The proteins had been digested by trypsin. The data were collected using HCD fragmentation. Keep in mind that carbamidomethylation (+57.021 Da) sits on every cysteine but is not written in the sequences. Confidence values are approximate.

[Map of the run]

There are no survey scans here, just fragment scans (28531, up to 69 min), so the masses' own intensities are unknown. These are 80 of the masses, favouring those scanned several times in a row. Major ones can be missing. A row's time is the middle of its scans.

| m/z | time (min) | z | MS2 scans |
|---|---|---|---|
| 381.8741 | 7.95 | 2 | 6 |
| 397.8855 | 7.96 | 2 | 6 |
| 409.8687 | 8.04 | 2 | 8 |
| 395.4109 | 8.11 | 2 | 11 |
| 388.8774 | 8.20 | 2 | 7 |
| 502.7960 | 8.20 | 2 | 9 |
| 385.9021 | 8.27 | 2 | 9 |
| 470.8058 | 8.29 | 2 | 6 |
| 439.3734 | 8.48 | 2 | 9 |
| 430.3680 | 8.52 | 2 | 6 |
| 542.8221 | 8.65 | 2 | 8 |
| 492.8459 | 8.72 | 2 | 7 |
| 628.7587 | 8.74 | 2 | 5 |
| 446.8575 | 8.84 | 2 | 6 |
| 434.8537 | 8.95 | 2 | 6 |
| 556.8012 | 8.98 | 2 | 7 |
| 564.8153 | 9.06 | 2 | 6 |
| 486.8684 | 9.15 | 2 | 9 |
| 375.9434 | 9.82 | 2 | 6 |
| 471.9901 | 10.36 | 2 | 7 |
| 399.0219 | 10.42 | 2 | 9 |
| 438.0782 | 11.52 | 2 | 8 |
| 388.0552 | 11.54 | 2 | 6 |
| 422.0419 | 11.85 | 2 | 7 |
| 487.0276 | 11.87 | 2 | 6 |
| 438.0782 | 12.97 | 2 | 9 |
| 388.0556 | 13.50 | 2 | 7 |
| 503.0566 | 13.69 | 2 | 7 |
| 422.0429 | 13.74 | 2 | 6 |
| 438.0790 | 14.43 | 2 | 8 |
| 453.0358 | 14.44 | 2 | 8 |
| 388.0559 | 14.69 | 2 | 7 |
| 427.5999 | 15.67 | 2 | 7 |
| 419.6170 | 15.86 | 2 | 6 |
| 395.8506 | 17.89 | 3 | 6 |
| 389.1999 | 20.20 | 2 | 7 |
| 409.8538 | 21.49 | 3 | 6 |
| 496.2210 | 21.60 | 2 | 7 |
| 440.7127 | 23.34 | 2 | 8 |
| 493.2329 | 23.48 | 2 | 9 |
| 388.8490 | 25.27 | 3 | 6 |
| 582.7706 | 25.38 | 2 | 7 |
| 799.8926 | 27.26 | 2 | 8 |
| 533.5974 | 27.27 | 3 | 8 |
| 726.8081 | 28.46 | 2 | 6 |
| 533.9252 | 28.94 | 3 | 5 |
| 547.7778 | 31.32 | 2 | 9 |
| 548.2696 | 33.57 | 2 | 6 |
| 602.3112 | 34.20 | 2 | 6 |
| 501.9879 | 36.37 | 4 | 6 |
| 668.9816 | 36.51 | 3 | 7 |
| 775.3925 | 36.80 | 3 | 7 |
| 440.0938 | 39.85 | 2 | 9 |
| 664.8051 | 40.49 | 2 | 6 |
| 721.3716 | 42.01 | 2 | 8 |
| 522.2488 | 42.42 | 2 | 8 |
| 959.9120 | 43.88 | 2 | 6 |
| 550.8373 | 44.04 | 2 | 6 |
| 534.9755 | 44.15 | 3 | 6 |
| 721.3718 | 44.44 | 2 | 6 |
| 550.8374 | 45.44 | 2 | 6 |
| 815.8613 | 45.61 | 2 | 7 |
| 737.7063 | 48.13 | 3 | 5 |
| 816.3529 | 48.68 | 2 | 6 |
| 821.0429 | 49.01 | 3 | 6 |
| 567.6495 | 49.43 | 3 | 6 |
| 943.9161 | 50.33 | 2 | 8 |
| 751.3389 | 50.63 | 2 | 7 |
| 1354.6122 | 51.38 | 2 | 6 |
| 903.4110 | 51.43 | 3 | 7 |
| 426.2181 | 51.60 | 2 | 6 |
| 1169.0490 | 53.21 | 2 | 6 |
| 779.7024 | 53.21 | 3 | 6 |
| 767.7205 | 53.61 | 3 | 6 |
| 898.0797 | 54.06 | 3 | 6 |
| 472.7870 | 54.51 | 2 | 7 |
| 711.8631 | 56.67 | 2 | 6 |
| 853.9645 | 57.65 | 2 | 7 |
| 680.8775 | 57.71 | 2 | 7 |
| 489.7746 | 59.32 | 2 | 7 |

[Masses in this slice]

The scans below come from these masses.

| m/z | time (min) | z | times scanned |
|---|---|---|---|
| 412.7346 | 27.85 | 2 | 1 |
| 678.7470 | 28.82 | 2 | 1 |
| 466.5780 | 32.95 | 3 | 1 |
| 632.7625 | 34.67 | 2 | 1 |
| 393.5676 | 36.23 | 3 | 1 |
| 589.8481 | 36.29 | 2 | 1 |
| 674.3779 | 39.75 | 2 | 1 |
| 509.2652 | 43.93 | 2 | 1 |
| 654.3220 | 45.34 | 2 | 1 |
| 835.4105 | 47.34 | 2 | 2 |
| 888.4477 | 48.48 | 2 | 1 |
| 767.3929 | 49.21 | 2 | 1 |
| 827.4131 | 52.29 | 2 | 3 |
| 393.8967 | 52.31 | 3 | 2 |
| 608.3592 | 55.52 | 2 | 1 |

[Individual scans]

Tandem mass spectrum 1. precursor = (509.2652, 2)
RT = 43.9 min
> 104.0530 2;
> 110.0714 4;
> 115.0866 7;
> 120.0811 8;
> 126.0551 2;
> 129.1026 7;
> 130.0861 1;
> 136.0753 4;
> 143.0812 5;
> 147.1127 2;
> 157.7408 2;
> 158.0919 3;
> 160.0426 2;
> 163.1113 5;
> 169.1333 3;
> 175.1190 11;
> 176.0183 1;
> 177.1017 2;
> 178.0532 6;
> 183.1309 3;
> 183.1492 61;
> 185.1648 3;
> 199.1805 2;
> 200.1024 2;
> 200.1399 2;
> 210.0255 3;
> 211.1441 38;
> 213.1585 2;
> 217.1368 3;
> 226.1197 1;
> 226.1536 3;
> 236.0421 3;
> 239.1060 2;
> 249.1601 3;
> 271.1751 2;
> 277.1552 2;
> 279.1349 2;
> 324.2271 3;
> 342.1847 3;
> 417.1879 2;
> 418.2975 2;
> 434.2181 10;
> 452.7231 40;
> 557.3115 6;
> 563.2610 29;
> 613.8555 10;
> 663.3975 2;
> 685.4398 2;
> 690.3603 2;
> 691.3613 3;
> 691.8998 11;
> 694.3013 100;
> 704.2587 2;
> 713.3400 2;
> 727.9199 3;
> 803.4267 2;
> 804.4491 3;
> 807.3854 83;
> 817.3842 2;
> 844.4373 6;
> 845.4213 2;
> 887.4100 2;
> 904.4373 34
Call: LPLMECVR 99%
Peak labels: 104.0530 = immonium M, 158.0919 = y1-NH3, 175.1190 = y1, 183.1492 = a2, 211.1441 = b2, 324.2271 = b3, 342.1847 = PLM internal, 417.1879 = y3-NH3, 434.2181 = y3, 452.7231 = y7 2+, 563.2610 = y4, 694.3013 = y5, 807.3854 = y6, 887.4100 = y7-NH3, 904.4373 = y7

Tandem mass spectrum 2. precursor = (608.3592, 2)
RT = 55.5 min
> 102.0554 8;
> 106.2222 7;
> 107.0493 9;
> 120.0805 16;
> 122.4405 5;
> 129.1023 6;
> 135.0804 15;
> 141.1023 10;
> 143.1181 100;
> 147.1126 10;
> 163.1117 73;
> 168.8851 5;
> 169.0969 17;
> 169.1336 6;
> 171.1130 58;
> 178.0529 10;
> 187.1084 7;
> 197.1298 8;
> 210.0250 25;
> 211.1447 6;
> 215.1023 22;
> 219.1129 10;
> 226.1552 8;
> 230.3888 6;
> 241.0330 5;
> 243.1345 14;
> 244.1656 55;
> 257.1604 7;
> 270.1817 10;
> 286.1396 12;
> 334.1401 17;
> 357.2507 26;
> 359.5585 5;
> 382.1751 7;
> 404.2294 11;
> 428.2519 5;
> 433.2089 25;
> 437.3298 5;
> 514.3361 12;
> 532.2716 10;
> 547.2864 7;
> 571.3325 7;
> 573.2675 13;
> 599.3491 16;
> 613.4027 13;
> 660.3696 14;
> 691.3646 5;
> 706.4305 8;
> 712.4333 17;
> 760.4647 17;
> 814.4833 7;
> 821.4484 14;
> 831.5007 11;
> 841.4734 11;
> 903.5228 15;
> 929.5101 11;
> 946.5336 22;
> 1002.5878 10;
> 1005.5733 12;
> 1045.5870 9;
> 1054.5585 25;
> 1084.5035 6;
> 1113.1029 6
Call: GIVDAFVR[Deamidated]IPK 90%
Peak labels: 120.0805 = immonium F, 129.1023 = y1-H2O, 143.1181 = a2, 147.1126 = y1, 171.1130 = b2, 187.1084 = VD-CO internal, 211.1447 = IP internal, 215.1023 = VD internal, 219.1129 = AF internal, 226.1552 = y2-H2O, 244.1656 = y2, 257.1604 = VR[Deamidated] internal, 270.1817 = b3, 286.1396 = VDA internal, 334.1401 = DAF internal, 357.2507 = y3, 404.2294 = FVR[Deamidated] internal, 433.2089 = VDAF internal, 514.3361 = y4, 571.3325 = y10-NH3 2+, 599.3491 = precursor-H2O 2+, 613.4027 = y5, 760.4647 = y6, 814.4833 = y7-NH3, 831.5007 = y7, 929.5101 = y8-NH3, 946.5336 = y8, 1045.5870 = y9

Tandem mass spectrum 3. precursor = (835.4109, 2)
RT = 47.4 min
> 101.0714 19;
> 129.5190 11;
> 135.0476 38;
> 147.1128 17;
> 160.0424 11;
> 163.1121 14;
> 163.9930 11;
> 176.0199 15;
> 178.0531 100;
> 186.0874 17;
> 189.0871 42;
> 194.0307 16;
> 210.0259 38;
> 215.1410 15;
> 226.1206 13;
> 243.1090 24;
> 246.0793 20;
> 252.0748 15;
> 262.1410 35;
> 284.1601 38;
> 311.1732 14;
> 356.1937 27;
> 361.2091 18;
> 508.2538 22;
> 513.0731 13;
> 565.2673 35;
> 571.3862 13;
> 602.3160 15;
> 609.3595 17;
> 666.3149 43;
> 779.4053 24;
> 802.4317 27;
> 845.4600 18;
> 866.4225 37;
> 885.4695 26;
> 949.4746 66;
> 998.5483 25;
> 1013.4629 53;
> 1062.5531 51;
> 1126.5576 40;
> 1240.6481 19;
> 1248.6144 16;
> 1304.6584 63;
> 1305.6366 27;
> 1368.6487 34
Call: STIGGQIM[Oxidation]SLTGM[Oxidation]VDK 99%
Peak labels: 101.0714 = immonium Q, 147.1128 = y1, 189.0871 = b2, 243.1090 = GGQ internal, 262.1410 = y2, 284.1601 = b3-H2O, 356.1937 = IGGQ internal, 361.2091 = y3, 565.2673 = y5, 602.3160 = y6-CH4SO, 666.3149 = y6, 779.4053 = y7, 802.4317 = y8-CH4SO, 866.4225 = y8, 949.4746 = y9-CH4SO, 1013.4629 = y9, 1062.5531 = y10-CH4SO, 1126.5576 = y10, 1304.6584 = y13-CH4SO, 1368.6487 = y13

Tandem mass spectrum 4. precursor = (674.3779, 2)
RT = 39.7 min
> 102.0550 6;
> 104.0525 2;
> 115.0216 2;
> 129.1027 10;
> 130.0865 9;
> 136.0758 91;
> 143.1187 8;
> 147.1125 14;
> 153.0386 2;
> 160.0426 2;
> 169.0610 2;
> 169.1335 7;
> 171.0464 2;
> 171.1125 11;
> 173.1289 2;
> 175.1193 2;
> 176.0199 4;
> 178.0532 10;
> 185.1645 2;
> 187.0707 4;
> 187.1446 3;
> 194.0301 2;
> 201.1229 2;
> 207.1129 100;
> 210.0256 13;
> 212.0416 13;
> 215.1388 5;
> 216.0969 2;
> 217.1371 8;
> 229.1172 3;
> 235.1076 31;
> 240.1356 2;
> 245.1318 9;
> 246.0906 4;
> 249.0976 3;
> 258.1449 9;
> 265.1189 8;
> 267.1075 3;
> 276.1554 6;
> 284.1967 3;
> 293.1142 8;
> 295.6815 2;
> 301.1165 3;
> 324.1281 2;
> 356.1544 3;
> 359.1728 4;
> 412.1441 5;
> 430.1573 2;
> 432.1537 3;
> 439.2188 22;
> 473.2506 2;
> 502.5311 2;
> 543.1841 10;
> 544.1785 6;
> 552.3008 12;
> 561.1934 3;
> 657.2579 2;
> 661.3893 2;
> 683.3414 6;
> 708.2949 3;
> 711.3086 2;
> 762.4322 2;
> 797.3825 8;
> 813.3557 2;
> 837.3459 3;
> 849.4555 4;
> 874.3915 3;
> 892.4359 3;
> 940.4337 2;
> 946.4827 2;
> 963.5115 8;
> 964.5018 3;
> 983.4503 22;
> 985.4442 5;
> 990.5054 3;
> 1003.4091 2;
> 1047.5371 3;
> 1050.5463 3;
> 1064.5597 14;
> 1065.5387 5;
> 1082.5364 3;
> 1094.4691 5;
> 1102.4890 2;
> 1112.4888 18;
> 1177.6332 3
Call: AVITNSTSNSLLK 90%
Peak labels: 129.1027 = y1-H2O, 130.0865 = y1-NH3, 143.1187 = a2, 147.1125 = y1, 171.1125 = b2, 284.1967 = b3, 473.2506 = y9-H2O 2+, 661.3893 = y6, 762.4322 = y7, 849.4555 = y8, 946.4827 = y9-NH3, 963.5115 = y9, 1047.5371 = y10-NH3, 1064.5597 = y10, 1177.6332 = y11
Probably mixed in: AYEGENMLYEK (2+, m/z 673.80): 235.1076 = b2, 276.1554 = y2, 439.2188 = y3, 552.3008 = y4, 683.3414 = y5, 797.3825 = y6, 983.4503 = y8, 1112.4888 = y9

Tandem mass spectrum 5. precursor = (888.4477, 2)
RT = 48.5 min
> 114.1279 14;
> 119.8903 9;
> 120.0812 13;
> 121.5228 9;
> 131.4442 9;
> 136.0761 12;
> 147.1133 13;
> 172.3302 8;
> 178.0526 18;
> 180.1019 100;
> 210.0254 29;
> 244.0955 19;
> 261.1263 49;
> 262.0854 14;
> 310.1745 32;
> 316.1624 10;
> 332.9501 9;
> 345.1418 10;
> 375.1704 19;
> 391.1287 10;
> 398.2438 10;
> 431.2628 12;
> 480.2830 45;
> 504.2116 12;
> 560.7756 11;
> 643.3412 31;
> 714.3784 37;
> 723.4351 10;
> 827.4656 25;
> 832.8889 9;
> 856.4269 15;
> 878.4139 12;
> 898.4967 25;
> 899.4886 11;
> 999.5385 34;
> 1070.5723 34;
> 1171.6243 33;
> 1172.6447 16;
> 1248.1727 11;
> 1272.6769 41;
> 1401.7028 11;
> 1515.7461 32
Call: LM[Oxidation]NETTATALAYGIYK 99%
Peak labels: 136.0761 = immonium Y, 147.1133 = y1, 261.1263 = b2, 262.0854 = M[Oxidation]N internal, 310.1745 = y2, 375.1704 = b3, 391.1287 = M[Oxidation]NE internal, 480.2830 = y4, 504.2116 = b4, 643.3412 = y5, 714.3784 = y6, 827.4656 = y7, 898.4967 = y8, 999.5385 = y9, 1070.5723 = y10, 1171.6243 = y11, 1272.6769 = y12, 1401.7028 = y13, 1515.7461 = y14

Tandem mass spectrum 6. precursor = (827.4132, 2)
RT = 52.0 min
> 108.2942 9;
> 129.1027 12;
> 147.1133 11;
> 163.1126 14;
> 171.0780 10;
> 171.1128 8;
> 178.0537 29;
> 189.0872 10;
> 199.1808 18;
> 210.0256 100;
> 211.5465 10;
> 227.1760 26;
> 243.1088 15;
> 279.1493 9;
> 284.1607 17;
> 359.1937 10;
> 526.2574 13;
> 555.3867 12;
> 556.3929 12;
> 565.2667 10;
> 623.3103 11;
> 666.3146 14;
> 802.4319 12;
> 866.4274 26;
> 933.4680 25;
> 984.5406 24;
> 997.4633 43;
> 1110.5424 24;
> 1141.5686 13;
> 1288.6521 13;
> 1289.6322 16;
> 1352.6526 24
Relative to scan 3, the neutral mass is about 16.00 Da lighter. Recurring here: scan 3's b2, y1, y5, y6 and y8. Moved by the same mass: scan 3's y9 to 997.4633, y10 to 1110.5424, y13 to 1352.6526.
Call: STIGGQIMSLTGM[Oxidation]VDK 99%
Peak labels: 129.1027 = y1-H2O, 147.1133 = y1, 171.0780 = b2-H2O, 189.0872 = b2, 243.1088 = GGQ internal, 284.1607 = b3-H2O, 359.1937 = b4, 526.2574 = b6-H2O, 565.2667 = y5, 666.3146 = y6, 802.4319 = y8-CH4SO, 866.4274 = y8, 933.4680 = y9-CH4SO, 997.4633 = y9, 1110.5424 = y10, 1288.6521 = y13-CH4SO, 1352.6526 = y13

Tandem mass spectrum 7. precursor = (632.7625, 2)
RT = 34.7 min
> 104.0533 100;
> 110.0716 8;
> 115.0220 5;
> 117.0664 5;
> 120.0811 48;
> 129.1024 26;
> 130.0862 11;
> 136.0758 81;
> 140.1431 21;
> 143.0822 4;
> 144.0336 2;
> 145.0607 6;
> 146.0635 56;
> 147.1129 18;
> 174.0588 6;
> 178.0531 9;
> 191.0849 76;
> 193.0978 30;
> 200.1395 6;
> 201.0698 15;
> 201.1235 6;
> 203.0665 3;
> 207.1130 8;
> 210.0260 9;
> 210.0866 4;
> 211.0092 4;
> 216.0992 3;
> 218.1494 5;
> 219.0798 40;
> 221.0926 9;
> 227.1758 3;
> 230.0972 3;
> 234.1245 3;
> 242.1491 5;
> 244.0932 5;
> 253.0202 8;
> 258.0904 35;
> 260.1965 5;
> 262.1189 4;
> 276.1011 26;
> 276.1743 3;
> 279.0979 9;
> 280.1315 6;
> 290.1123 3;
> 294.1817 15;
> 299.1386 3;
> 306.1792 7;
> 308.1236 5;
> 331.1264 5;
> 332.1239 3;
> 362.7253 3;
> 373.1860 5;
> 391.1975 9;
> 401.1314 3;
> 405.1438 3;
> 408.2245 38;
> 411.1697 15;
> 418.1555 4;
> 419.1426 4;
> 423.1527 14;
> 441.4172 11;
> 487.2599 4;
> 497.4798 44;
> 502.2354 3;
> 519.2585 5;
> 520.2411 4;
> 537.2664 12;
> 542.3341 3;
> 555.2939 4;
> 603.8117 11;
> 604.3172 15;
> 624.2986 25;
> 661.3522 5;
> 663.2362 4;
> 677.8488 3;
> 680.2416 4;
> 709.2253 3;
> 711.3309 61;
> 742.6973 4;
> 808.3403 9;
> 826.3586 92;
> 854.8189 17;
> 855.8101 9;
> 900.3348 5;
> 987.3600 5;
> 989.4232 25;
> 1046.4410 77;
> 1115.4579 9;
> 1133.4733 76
Call: MSGYDSSENFK 99%
Peak labels: 104.0533 = immonium M, 117.0664 = SG-CO internal, 120.0811 = immonium F, 129.1024 = y1-H2O, 130.0862 = y1-NH3, 136.0758 = immonium Y, 145.0607 = SG internal, 147.1129 = y1, 191.0849 = a2, 193.0978 = GY-CO internal, 201.0698 = b2-H2O, 203.0665 = DS internal, 216.0992 = EN-CO internal, 219.0798 = b2, 221.0926 = GY internal, 234.1245 = NF-CO internal, 244.0932 = EN internal, 258.0904 = b3-H2O, 262.1189 = NF internal, 276.1011 = b3, 279.0979 = YD internal, 290.1123 = SGY-H2O internal, 294.1817 = y2, 308.1236 = SGY internal, 331.1264 = SEN internal, 391.1975 = y3-NH3, 408.2245 = y3, 418.1555 = SSEN internal, 419.1426 = DSSE internal, 423.1527 = SGYD internal, 519.2585 = y4-H2O, 520.2411 = y4-NH3, 537.2664 = y4, 624.2986 = y5, 711.3309 = y6, 808.3403 = y7-H2O, 826.3586 = y7, 989.4232 = y8, 1046.4410 = y9, 1115.4579 = y10-H2O, 1133.4733 = y10

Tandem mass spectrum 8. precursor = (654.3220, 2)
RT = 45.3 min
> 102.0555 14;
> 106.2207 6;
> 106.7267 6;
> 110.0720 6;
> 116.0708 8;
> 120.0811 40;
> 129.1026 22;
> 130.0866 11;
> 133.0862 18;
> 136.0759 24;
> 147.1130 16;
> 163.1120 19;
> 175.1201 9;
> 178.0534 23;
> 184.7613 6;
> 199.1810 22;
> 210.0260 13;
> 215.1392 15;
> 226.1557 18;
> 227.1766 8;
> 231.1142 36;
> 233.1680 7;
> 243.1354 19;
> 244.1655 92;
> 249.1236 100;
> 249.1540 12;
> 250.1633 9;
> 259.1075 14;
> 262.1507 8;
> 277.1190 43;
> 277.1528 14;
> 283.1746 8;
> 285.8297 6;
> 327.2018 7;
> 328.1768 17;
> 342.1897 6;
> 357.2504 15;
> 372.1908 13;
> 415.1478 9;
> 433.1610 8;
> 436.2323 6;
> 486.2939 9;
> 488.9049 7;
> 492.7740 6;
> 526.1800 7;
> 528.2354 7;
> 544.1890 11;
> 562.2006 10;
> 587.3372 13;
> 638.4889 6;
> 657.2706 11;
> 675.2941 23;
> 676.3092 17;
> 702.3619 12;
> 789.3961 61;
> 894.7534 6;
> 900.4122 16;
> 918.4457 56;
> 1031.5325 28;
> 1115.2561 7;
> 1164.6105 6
Call: EFLESDTELPK 99%
Peak labels: 102.0555 = a1, 120.0811 = immonium F, 129.1026 = y1-H2O, 130.0866 = y1-NH3, 147.1130 = y1, 215.1392 = LE-CO internal, 226.1557 = y2-H2O, 243.1354 = LE internal, 244.1655 = y2, 249.1236 = a2, 259.1075 = b2-H2O, 277.1190 = b2, 357.2504 = y3, 372.1908 = b3-H2O, 486.2939 = y4, 587.3372 = y5, 702.3619 = y6, 789.3961 = y7, 918.4457 = y8, 1031.5325 = y9

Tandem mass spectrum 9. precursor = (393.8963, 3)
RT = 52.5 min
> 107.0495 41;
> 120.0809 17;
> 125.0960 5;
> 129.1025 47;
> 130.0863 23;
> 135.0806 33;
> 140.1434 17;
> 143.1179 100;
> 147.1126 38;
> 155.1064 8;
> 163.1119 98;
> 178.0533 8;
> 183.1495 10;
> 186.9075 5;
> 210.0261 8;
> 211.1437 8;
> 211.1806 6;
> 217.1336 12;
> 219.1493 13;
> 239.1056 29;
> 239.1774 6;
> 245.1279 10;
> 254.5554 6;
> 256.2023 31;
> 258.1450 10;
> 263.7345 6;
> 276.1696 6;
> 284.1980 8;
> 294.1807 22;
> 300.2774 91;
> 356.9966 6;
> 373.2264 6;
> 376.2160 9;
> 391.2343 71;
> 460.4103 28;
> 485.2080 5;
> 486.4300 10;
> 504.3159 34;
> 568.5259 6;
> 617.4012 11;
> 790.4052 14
Call: no confident match

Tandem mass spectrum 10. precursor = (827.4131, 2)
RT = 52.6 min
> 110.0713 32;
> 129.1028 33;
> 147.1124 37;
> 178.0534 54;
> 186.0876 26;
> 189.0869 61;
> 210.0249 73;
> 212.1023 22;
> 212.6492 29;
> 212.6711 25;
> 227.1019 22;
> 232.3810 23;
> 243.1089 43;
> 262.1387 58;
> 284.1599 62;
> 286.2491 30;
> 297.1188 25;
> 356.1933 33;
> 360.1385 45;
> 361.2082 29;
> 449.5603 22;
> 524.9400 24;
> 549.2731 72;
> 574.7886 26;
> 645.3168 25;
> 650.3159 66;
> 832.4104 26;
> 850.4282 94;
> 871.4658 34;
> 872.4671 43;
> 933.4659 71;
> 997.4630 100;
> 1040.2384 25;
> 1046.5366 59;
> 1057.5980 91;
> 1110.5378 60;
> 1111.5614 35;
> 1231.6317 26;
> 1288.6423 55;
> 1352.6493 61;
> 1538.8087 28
Same precursor as scan 6. A modification may sit on another residue here, which would move the fragments between the two sites. Recurring here: that scan's b2, y1, y9, y10 and y13.
Call: STIGGQIM[Oxidation]SLTGMVDK 99%
Peak labels: 129.1028 = y1-H2O, 147.1124 = y1, 186.0876 = GQ internal, 189.0869 = b2, 243.1089 = GGQ internal, 262.1387 = y2, 284.1599 = b3-H2O, 356.1933 = IGGQ internal, 361.2082 = y3, 549.2731 = y5, 650.3159 = y6, 832.4104 = y8-H2O, 850.4282 = y8, 933.4659 = y9-CH4SO, 997.4630 = y9, 1110.5378 = y10, 1231.6317 = y12-CH4SO, 1352.6493 = y13

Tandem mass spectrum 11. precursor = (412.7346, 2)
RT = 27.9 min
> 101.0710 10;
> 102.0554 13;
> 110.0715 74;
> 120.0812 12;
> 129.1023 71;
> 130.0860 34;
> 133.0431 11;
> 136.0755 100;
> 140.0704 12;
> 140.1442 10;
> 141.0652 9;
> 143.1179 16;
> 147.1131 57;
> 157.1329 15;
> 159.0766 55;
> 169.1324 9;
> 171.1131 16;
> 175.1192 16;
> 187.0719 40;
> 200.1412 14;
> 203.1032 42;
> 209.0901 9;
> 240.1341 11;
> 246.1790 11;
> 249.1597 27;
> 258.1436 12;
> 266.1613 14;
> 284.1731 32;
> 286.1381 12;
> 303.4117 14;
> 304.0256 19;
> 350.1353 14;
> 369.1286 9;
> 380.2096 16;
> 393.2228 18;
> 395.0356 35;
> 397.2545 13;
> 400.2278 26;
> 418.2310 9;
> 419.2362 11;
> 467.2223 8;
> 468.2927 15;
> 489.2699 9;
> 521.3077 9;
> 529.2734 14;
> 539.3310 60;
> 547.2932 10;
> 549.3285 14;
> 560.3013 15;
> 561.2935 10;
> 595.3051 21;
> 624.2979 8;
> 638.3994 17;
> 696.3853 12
Call: DAVAAIHK 99%
Peak labels: 110.0715 = immonium H, 129.1023 = y1-H2O, 130.0860 = y1-NH3, 147.1131 = y1, 159.0766 = a2, 187.0719 = b2, 258.1436 = a3, 266.1613 = y2-H2O, 284.1731 = y2, 286.1381 = b3, 393.2228 = AAIH internal, 397.2545 = y3, 468.2927 = y4, 539.3310 = y5, 638.3994 = y6

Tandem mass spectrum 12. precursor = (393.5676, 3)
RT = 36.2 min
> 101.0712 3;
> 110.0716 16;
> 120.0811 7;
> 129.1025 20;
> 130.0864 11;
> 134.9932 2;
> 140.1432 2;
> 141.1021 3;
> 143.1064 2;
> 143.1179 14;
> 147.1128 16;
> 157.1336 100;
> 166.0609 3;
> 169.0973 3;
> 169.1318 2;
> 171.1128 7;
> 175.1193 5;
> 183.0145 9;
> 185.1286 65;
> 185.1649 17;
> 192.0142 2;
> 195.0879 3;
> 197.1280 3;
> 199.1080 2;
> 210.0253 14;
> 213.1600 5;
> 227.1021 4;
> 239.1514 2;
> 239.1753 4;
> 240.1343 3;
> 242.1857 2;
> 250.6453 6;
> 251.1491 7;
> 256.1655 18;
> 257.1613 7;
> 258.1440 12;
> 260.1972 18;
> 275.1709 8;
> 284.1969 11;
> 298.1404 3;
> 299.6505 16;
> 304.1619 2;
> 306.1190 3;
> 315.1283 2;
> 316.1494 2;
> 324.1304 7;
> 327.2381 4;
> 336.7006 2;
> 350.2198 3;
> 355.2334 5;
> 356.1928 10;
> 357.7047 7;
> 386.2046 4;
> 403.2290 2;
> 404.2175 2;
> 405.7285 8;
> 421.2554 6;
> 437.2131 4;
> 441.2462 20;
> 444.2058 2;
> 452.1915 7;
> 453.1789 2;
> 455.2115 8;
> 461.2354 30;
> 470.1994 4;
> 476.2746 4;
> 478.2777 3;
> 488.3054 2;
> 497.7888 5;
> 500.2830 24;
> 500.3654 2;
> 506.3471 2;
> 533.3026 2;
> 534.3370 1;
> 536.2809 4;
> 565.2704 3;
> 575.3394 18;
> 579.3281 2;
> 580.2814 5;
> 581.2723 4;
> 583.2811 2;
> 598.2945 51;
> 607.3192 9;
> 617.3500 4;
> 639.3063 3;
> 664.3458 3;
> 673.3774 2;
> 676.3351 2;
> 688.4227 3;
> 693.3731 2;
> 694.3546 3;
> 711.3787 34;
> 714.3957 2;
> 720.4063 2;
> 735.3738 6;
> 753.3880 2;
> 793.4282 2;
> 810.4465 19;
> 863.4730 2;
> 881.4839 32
Call: LAIAVIHGEQK 99%
Peak labels: 101.0712 = immonium Q, 110.0716 = immonium H, 129.1025 = y1-H2O, 130.0864 = y1-NH3, 143.1179 = AV-CO internal, 147.1128 = y1, 157.1336 = a2, 171.1128 = AV internal, 185.1286 = b2, 185.1649 = VI-CO internal, 195.0879 = HG internal, 213.1600 = VI internal, 251.1491 = IH internal, 256.1655 = AIA internal, 257.1613 = y2-H2O, 258.1440 = y2-NH3, 275.1709 = y2, 284.1969 = IAV internal, 299.6505 = y5 2+, 306.1190 = HGE-H2O internal, 315.1283 = GEQ internal, 324.1304 = HGE internal, 350.2198 = VIH internal, 355.2334 = AIAV internal, 356.1928 = y6 2+, 386.2046 = y3-H2O, 404.2175 = y3, 405.7285 = y7 2+, 421.2554 = AVIH internal, 437.2131 = IHGE internal, 441.2462 = y8 2+, 444.2058 = y4-NH3, 452.1915 = HGEQ internal, 461.2354 = y4, 497.7888 = y9 2+, 533.3026 = y10 2+, 580.2814 = y5-H2O, 581.2723 = y5-NH3, 598.2945 = y5, 693.3731 = y6-H2O, 694.3546 = y6-NH3, 711.3787 = y6, 793.4282 = y7-NH3, 810.4465 = y7, 863.4730 = y8-H2O, 881.4839 = y8

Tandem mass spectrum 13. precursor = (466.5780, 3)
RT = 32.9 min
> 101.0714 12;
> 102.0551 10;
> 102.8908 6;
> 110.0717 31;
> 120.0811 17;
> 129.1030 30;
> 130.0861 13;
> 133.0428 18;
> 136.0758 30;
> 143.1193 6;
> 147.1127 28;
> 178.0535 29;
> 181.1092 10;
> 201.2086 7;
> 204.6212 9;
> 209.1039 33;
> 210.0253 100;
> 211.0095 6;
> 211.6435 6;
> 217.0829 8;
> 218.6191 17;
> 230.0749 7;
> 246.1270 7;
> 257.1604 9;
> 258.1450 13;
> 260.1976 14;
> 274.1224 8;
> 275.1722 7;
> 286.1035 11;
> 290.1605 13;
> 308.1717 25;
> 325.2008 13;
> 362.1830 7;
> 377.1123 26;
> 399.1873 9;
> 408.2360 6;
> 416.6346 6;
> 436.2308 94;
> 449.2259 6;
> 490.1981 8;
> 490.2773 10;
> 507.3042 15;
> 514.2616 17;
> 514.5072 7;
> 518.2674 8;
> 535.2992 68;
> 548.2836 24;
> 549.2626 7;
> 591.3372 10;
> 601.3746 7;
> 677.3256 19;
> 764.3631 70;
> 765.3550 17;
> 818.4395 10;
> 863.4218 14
Call: HAVQVVSECLQK 99%
Peak labels: 101.0714 = immonium Q, 102.0551 = immonium E, 110.0717 = immonium H, 129.1030 = y1-H2O, 130.0861 = y1-NH3, 133.0428 = immonium C(cam), 147.1127 = y1, 181.1092 = a2, 209.1039 = b2, 217.0829 = SE internal, 218.6191 = b4 2+, 246.1270 = CL-CO internal, 257.1604 = y2-H2O, 258.1450 = y2-NH3, 274.1224 = CL internal, 275.1722 = y2, 290.1605 = b3-H2O, 308.1717 = b3, 377.1123 = SEC internal, 408.2360 = a4, 436.2308 = b4, 490.1981 = SECL internal, 507.3042 = a5, 518.2674 = b5-NH3, 535.2992 = b5, 548.2836 = y4, 677.3256 = y5, 764.3631 = y6, 863.4218 = y7

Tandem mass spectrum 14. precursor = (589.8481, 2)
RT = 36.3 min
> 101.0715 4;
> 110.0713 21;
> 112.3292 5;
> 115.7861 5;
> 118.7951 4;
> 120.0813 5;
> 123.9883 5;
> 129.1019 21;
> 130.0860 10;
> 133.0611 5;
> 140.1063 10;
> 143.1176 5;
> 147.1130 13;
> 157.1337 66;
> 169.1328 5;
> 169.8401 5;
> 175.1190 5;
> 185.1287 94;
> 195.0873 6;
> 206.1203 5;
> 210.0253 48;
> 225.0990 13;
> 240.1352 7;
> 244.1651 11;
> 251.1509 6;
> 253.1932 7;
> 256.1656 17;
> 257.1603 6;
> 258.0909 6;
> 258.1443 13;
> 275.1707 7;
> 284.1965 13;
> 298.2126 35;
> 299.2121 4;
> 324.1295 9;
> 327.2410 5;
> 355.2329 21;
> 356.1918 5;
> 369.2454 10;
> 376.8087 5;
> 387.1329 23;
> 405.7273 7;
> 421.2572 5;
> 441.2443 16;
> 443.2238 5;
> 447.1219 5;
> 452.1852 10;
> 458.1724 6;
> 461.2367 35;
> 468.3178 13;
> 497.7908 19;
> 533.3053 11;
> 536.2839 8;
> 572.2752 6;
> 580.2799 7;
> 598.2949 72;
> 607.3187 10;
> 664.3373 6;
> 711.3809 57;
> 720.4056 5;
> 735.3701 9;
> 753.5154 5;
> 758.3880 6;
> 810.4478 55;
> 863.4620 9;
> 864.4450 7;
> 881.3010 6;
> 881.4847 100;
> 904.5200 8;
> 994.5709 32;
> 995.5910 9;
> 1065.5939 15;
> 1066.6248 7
The same neutral mass as scan 12, in a different charge state and at about the same time. Recurring here: scan 12's y6, y6 2+, y7, y7 2+, y8, y8 2+, y9 2+ and y10 2+.
Call: LAIAVIHGEQK 99%
Peak labels: 101.0715 = immonium Q, 110.0713 = immonium H, 129.1019 = y1-H2O, 130.0860 = y1-NH3, 147.1130 = y1, 157.1337 = a2, 185.1287 = b2, 195.0873 = HG internal, 251.1509 = IH internal, 256.1656 = AIA internal, 257.1603 = y2-H2O, 258.1443 = y2-NH3, 275.1707 = y2, 284.1965 = IAV internal, 298.2126 = b3, 324.1295 = HGE internal, 355.2329 = AIAV internal, 356.1918 = y6 2+, 369.2454 = b4, 405.7273 = y7 2+, 421.2572 = AVIH internal, 441.2443 = y8 2+, 443.2238 = y4-H2O, 461.2367 = y4, 468.3178 = b5, 497.7908 = y9 2+, 533.3053 = y10 2+, 580.2799 = y5-H2O, 598.2949 = y5, 711.3809 = y6, 810.4478 = y7, 863.4620 = y8-H2O, 864.4450 = y8-NH3, 881.4847 = y8, 904.5200 = b9, 994.5709 = y9, 1065.5939 = y10

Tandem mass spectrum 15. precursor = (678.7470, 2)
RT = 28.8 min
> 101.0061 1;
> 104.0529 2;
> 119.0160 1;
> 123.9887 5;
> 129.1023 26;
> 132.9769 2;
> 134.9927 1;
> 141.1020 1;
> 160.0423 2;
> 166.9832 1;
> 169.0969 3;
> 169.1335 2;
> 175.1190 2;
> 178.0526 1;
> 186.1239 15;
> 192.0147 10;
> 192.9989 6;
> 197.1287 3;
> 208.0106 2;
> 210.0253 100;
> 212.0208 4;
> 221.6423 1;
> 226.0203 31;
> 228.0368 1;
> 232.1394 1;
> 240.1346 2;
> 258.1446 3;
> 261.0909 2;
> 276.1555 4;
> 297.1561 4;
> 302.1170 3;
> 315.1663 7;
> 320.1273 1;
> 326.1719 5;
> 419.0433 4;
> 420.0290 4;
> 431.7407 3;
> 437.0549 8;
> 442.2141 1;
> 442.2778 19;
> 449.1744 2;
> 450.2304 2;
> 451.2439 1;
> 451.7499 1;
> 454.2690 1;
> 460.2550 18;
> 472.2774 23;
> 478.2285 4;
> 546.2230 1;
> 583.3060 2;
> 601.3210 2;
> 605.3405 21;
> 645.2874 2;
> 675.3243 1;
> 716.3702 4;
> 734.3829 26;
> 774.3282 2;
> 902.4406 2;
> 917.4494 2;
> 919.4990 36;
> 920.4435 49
Call: not identified

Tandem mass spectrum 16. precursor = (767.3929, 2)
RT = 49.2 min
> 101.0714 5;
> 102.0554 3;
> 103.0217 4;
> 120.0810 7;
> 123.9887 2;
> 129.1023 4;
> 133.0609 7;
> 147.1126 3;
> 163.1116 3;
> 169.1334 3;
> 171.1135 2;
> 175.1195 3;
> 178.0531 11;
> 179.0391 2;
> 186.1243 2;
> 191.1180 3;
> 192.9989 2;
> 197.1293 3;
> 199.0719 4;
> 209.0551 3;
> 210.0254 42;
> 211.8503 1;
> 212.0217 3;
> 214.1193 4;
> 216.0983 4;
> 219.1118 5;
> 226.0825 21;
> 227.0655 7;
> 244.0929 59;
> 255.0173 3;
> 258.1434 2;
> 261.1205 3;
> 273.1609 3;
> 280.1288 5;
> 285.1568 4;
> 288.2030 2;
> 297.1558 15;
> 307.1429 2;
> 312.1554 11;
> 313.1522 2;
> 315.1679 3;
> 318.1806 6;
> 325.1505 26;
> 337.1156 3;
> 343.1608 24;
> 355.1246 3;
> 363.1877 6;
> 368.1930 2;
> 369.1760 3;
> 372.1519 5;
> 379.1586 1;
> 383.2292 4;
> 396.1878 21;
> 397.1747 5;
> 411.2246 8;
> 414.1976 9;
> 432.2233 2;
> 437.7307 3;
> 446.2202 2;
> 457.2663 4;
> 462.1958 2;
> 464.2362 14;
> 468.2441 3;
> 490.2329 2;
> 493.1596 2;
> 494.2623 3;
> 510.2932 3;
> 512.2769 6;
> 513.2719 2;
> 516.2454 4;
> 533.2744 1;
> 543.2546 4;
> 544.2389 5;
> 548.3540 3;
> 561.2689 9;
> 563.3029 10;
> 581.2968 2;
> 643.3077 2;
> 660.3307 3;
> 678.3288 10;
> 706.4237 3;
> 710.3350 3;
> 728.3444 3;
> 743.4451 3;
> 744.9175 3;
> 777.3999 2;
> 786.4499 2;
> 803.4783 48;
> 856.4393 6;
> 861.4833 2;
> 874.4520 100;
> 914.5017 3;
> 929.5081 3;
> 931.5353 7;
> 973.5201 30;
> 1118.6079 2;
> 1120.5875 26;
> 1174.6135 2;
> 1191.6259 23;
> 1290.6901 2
Call: ENVAFVPVDVTSEK 99%
Peak labels: 102.0554 = a1, 120.0810 = immonium F, 129.1023 = y1-H2O, 147.1126 = y1, 169.1334 = VP-CO internal, 171.1135 = VA internal, 186.1243 = NV-CO internal, 191.1180 = AF-CO internal, 197.1293 = VP internal, 214.1193 = NV internal, 216.0983 = a2, 219.1118 = AF internal, 226.0825 = b2-H2O, 227.0655 = b2-NH3, 244.0929 = b2, 258.1434 = y2-H2O, 285.1568 = NVA internal, 312.1554 = PVD internal, 315.1679 = a3, 318.1806 = VAF internal, 325.1505 = b3-H2O, 343.1608 = b3, 363.1877 = y3, 396.1878 = b4-H2O, 397.1747 = b4-NH3, 411.2246 = VPVD internal, 414.1976 = b4, 432.2233 = NVAF internal, 437.7307 = y8 2+, 446.2202 = y4-H2O, 464.2362 = y4, 533.2744 = a5, 543.2546 = b5-H2O, 544.2389 = b5-NH3, 561.2689 = b5, 563.3029 = y5, 643.3077 = b6-NH3, 660.3307 = b6, 678.3288 = y6, 777.3999 = y7, 874.4520 = y8, 973.5201 = y9, 1120.5875 = y10, 1191.6259 = y11, 1290.6901 = y12

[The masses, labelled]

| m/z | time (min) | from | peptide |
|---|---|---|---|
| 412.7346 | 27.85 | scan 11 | DAVAAIHK |
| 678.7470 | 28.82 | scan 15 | not assigned |
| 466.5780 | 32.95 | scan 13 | HAVQVVSECLQK |
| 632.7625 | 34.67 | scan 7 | MSGYDSSENFK |
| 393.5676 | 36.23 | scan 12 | LAIAVIHGEQK |
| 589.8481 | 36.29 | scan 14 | LAIAVIHGEQK |
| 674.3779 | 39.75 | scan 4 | AVITNSTSNSLLK |
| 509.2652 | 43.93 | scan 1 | LPLMECVR |
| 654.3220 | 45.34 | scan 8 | EFLESDTELPK |
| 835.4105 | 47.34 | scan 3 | STIGGQIM[Oxidation]SLTGM[Oxidation]VDK |
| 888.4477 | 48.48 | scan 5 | LM[Oxidation]NETTATALAYGIYK |
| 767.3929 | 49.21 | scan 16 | ENVAFVPVDVTSEK |
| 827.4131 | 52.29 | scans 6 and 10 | STIGGQIM[Oxidation]SLTGMVDK |
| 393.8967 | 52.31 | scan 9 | not assigned |
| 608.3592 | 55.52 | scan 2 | GIVDAFVR[Deamidated]IPK |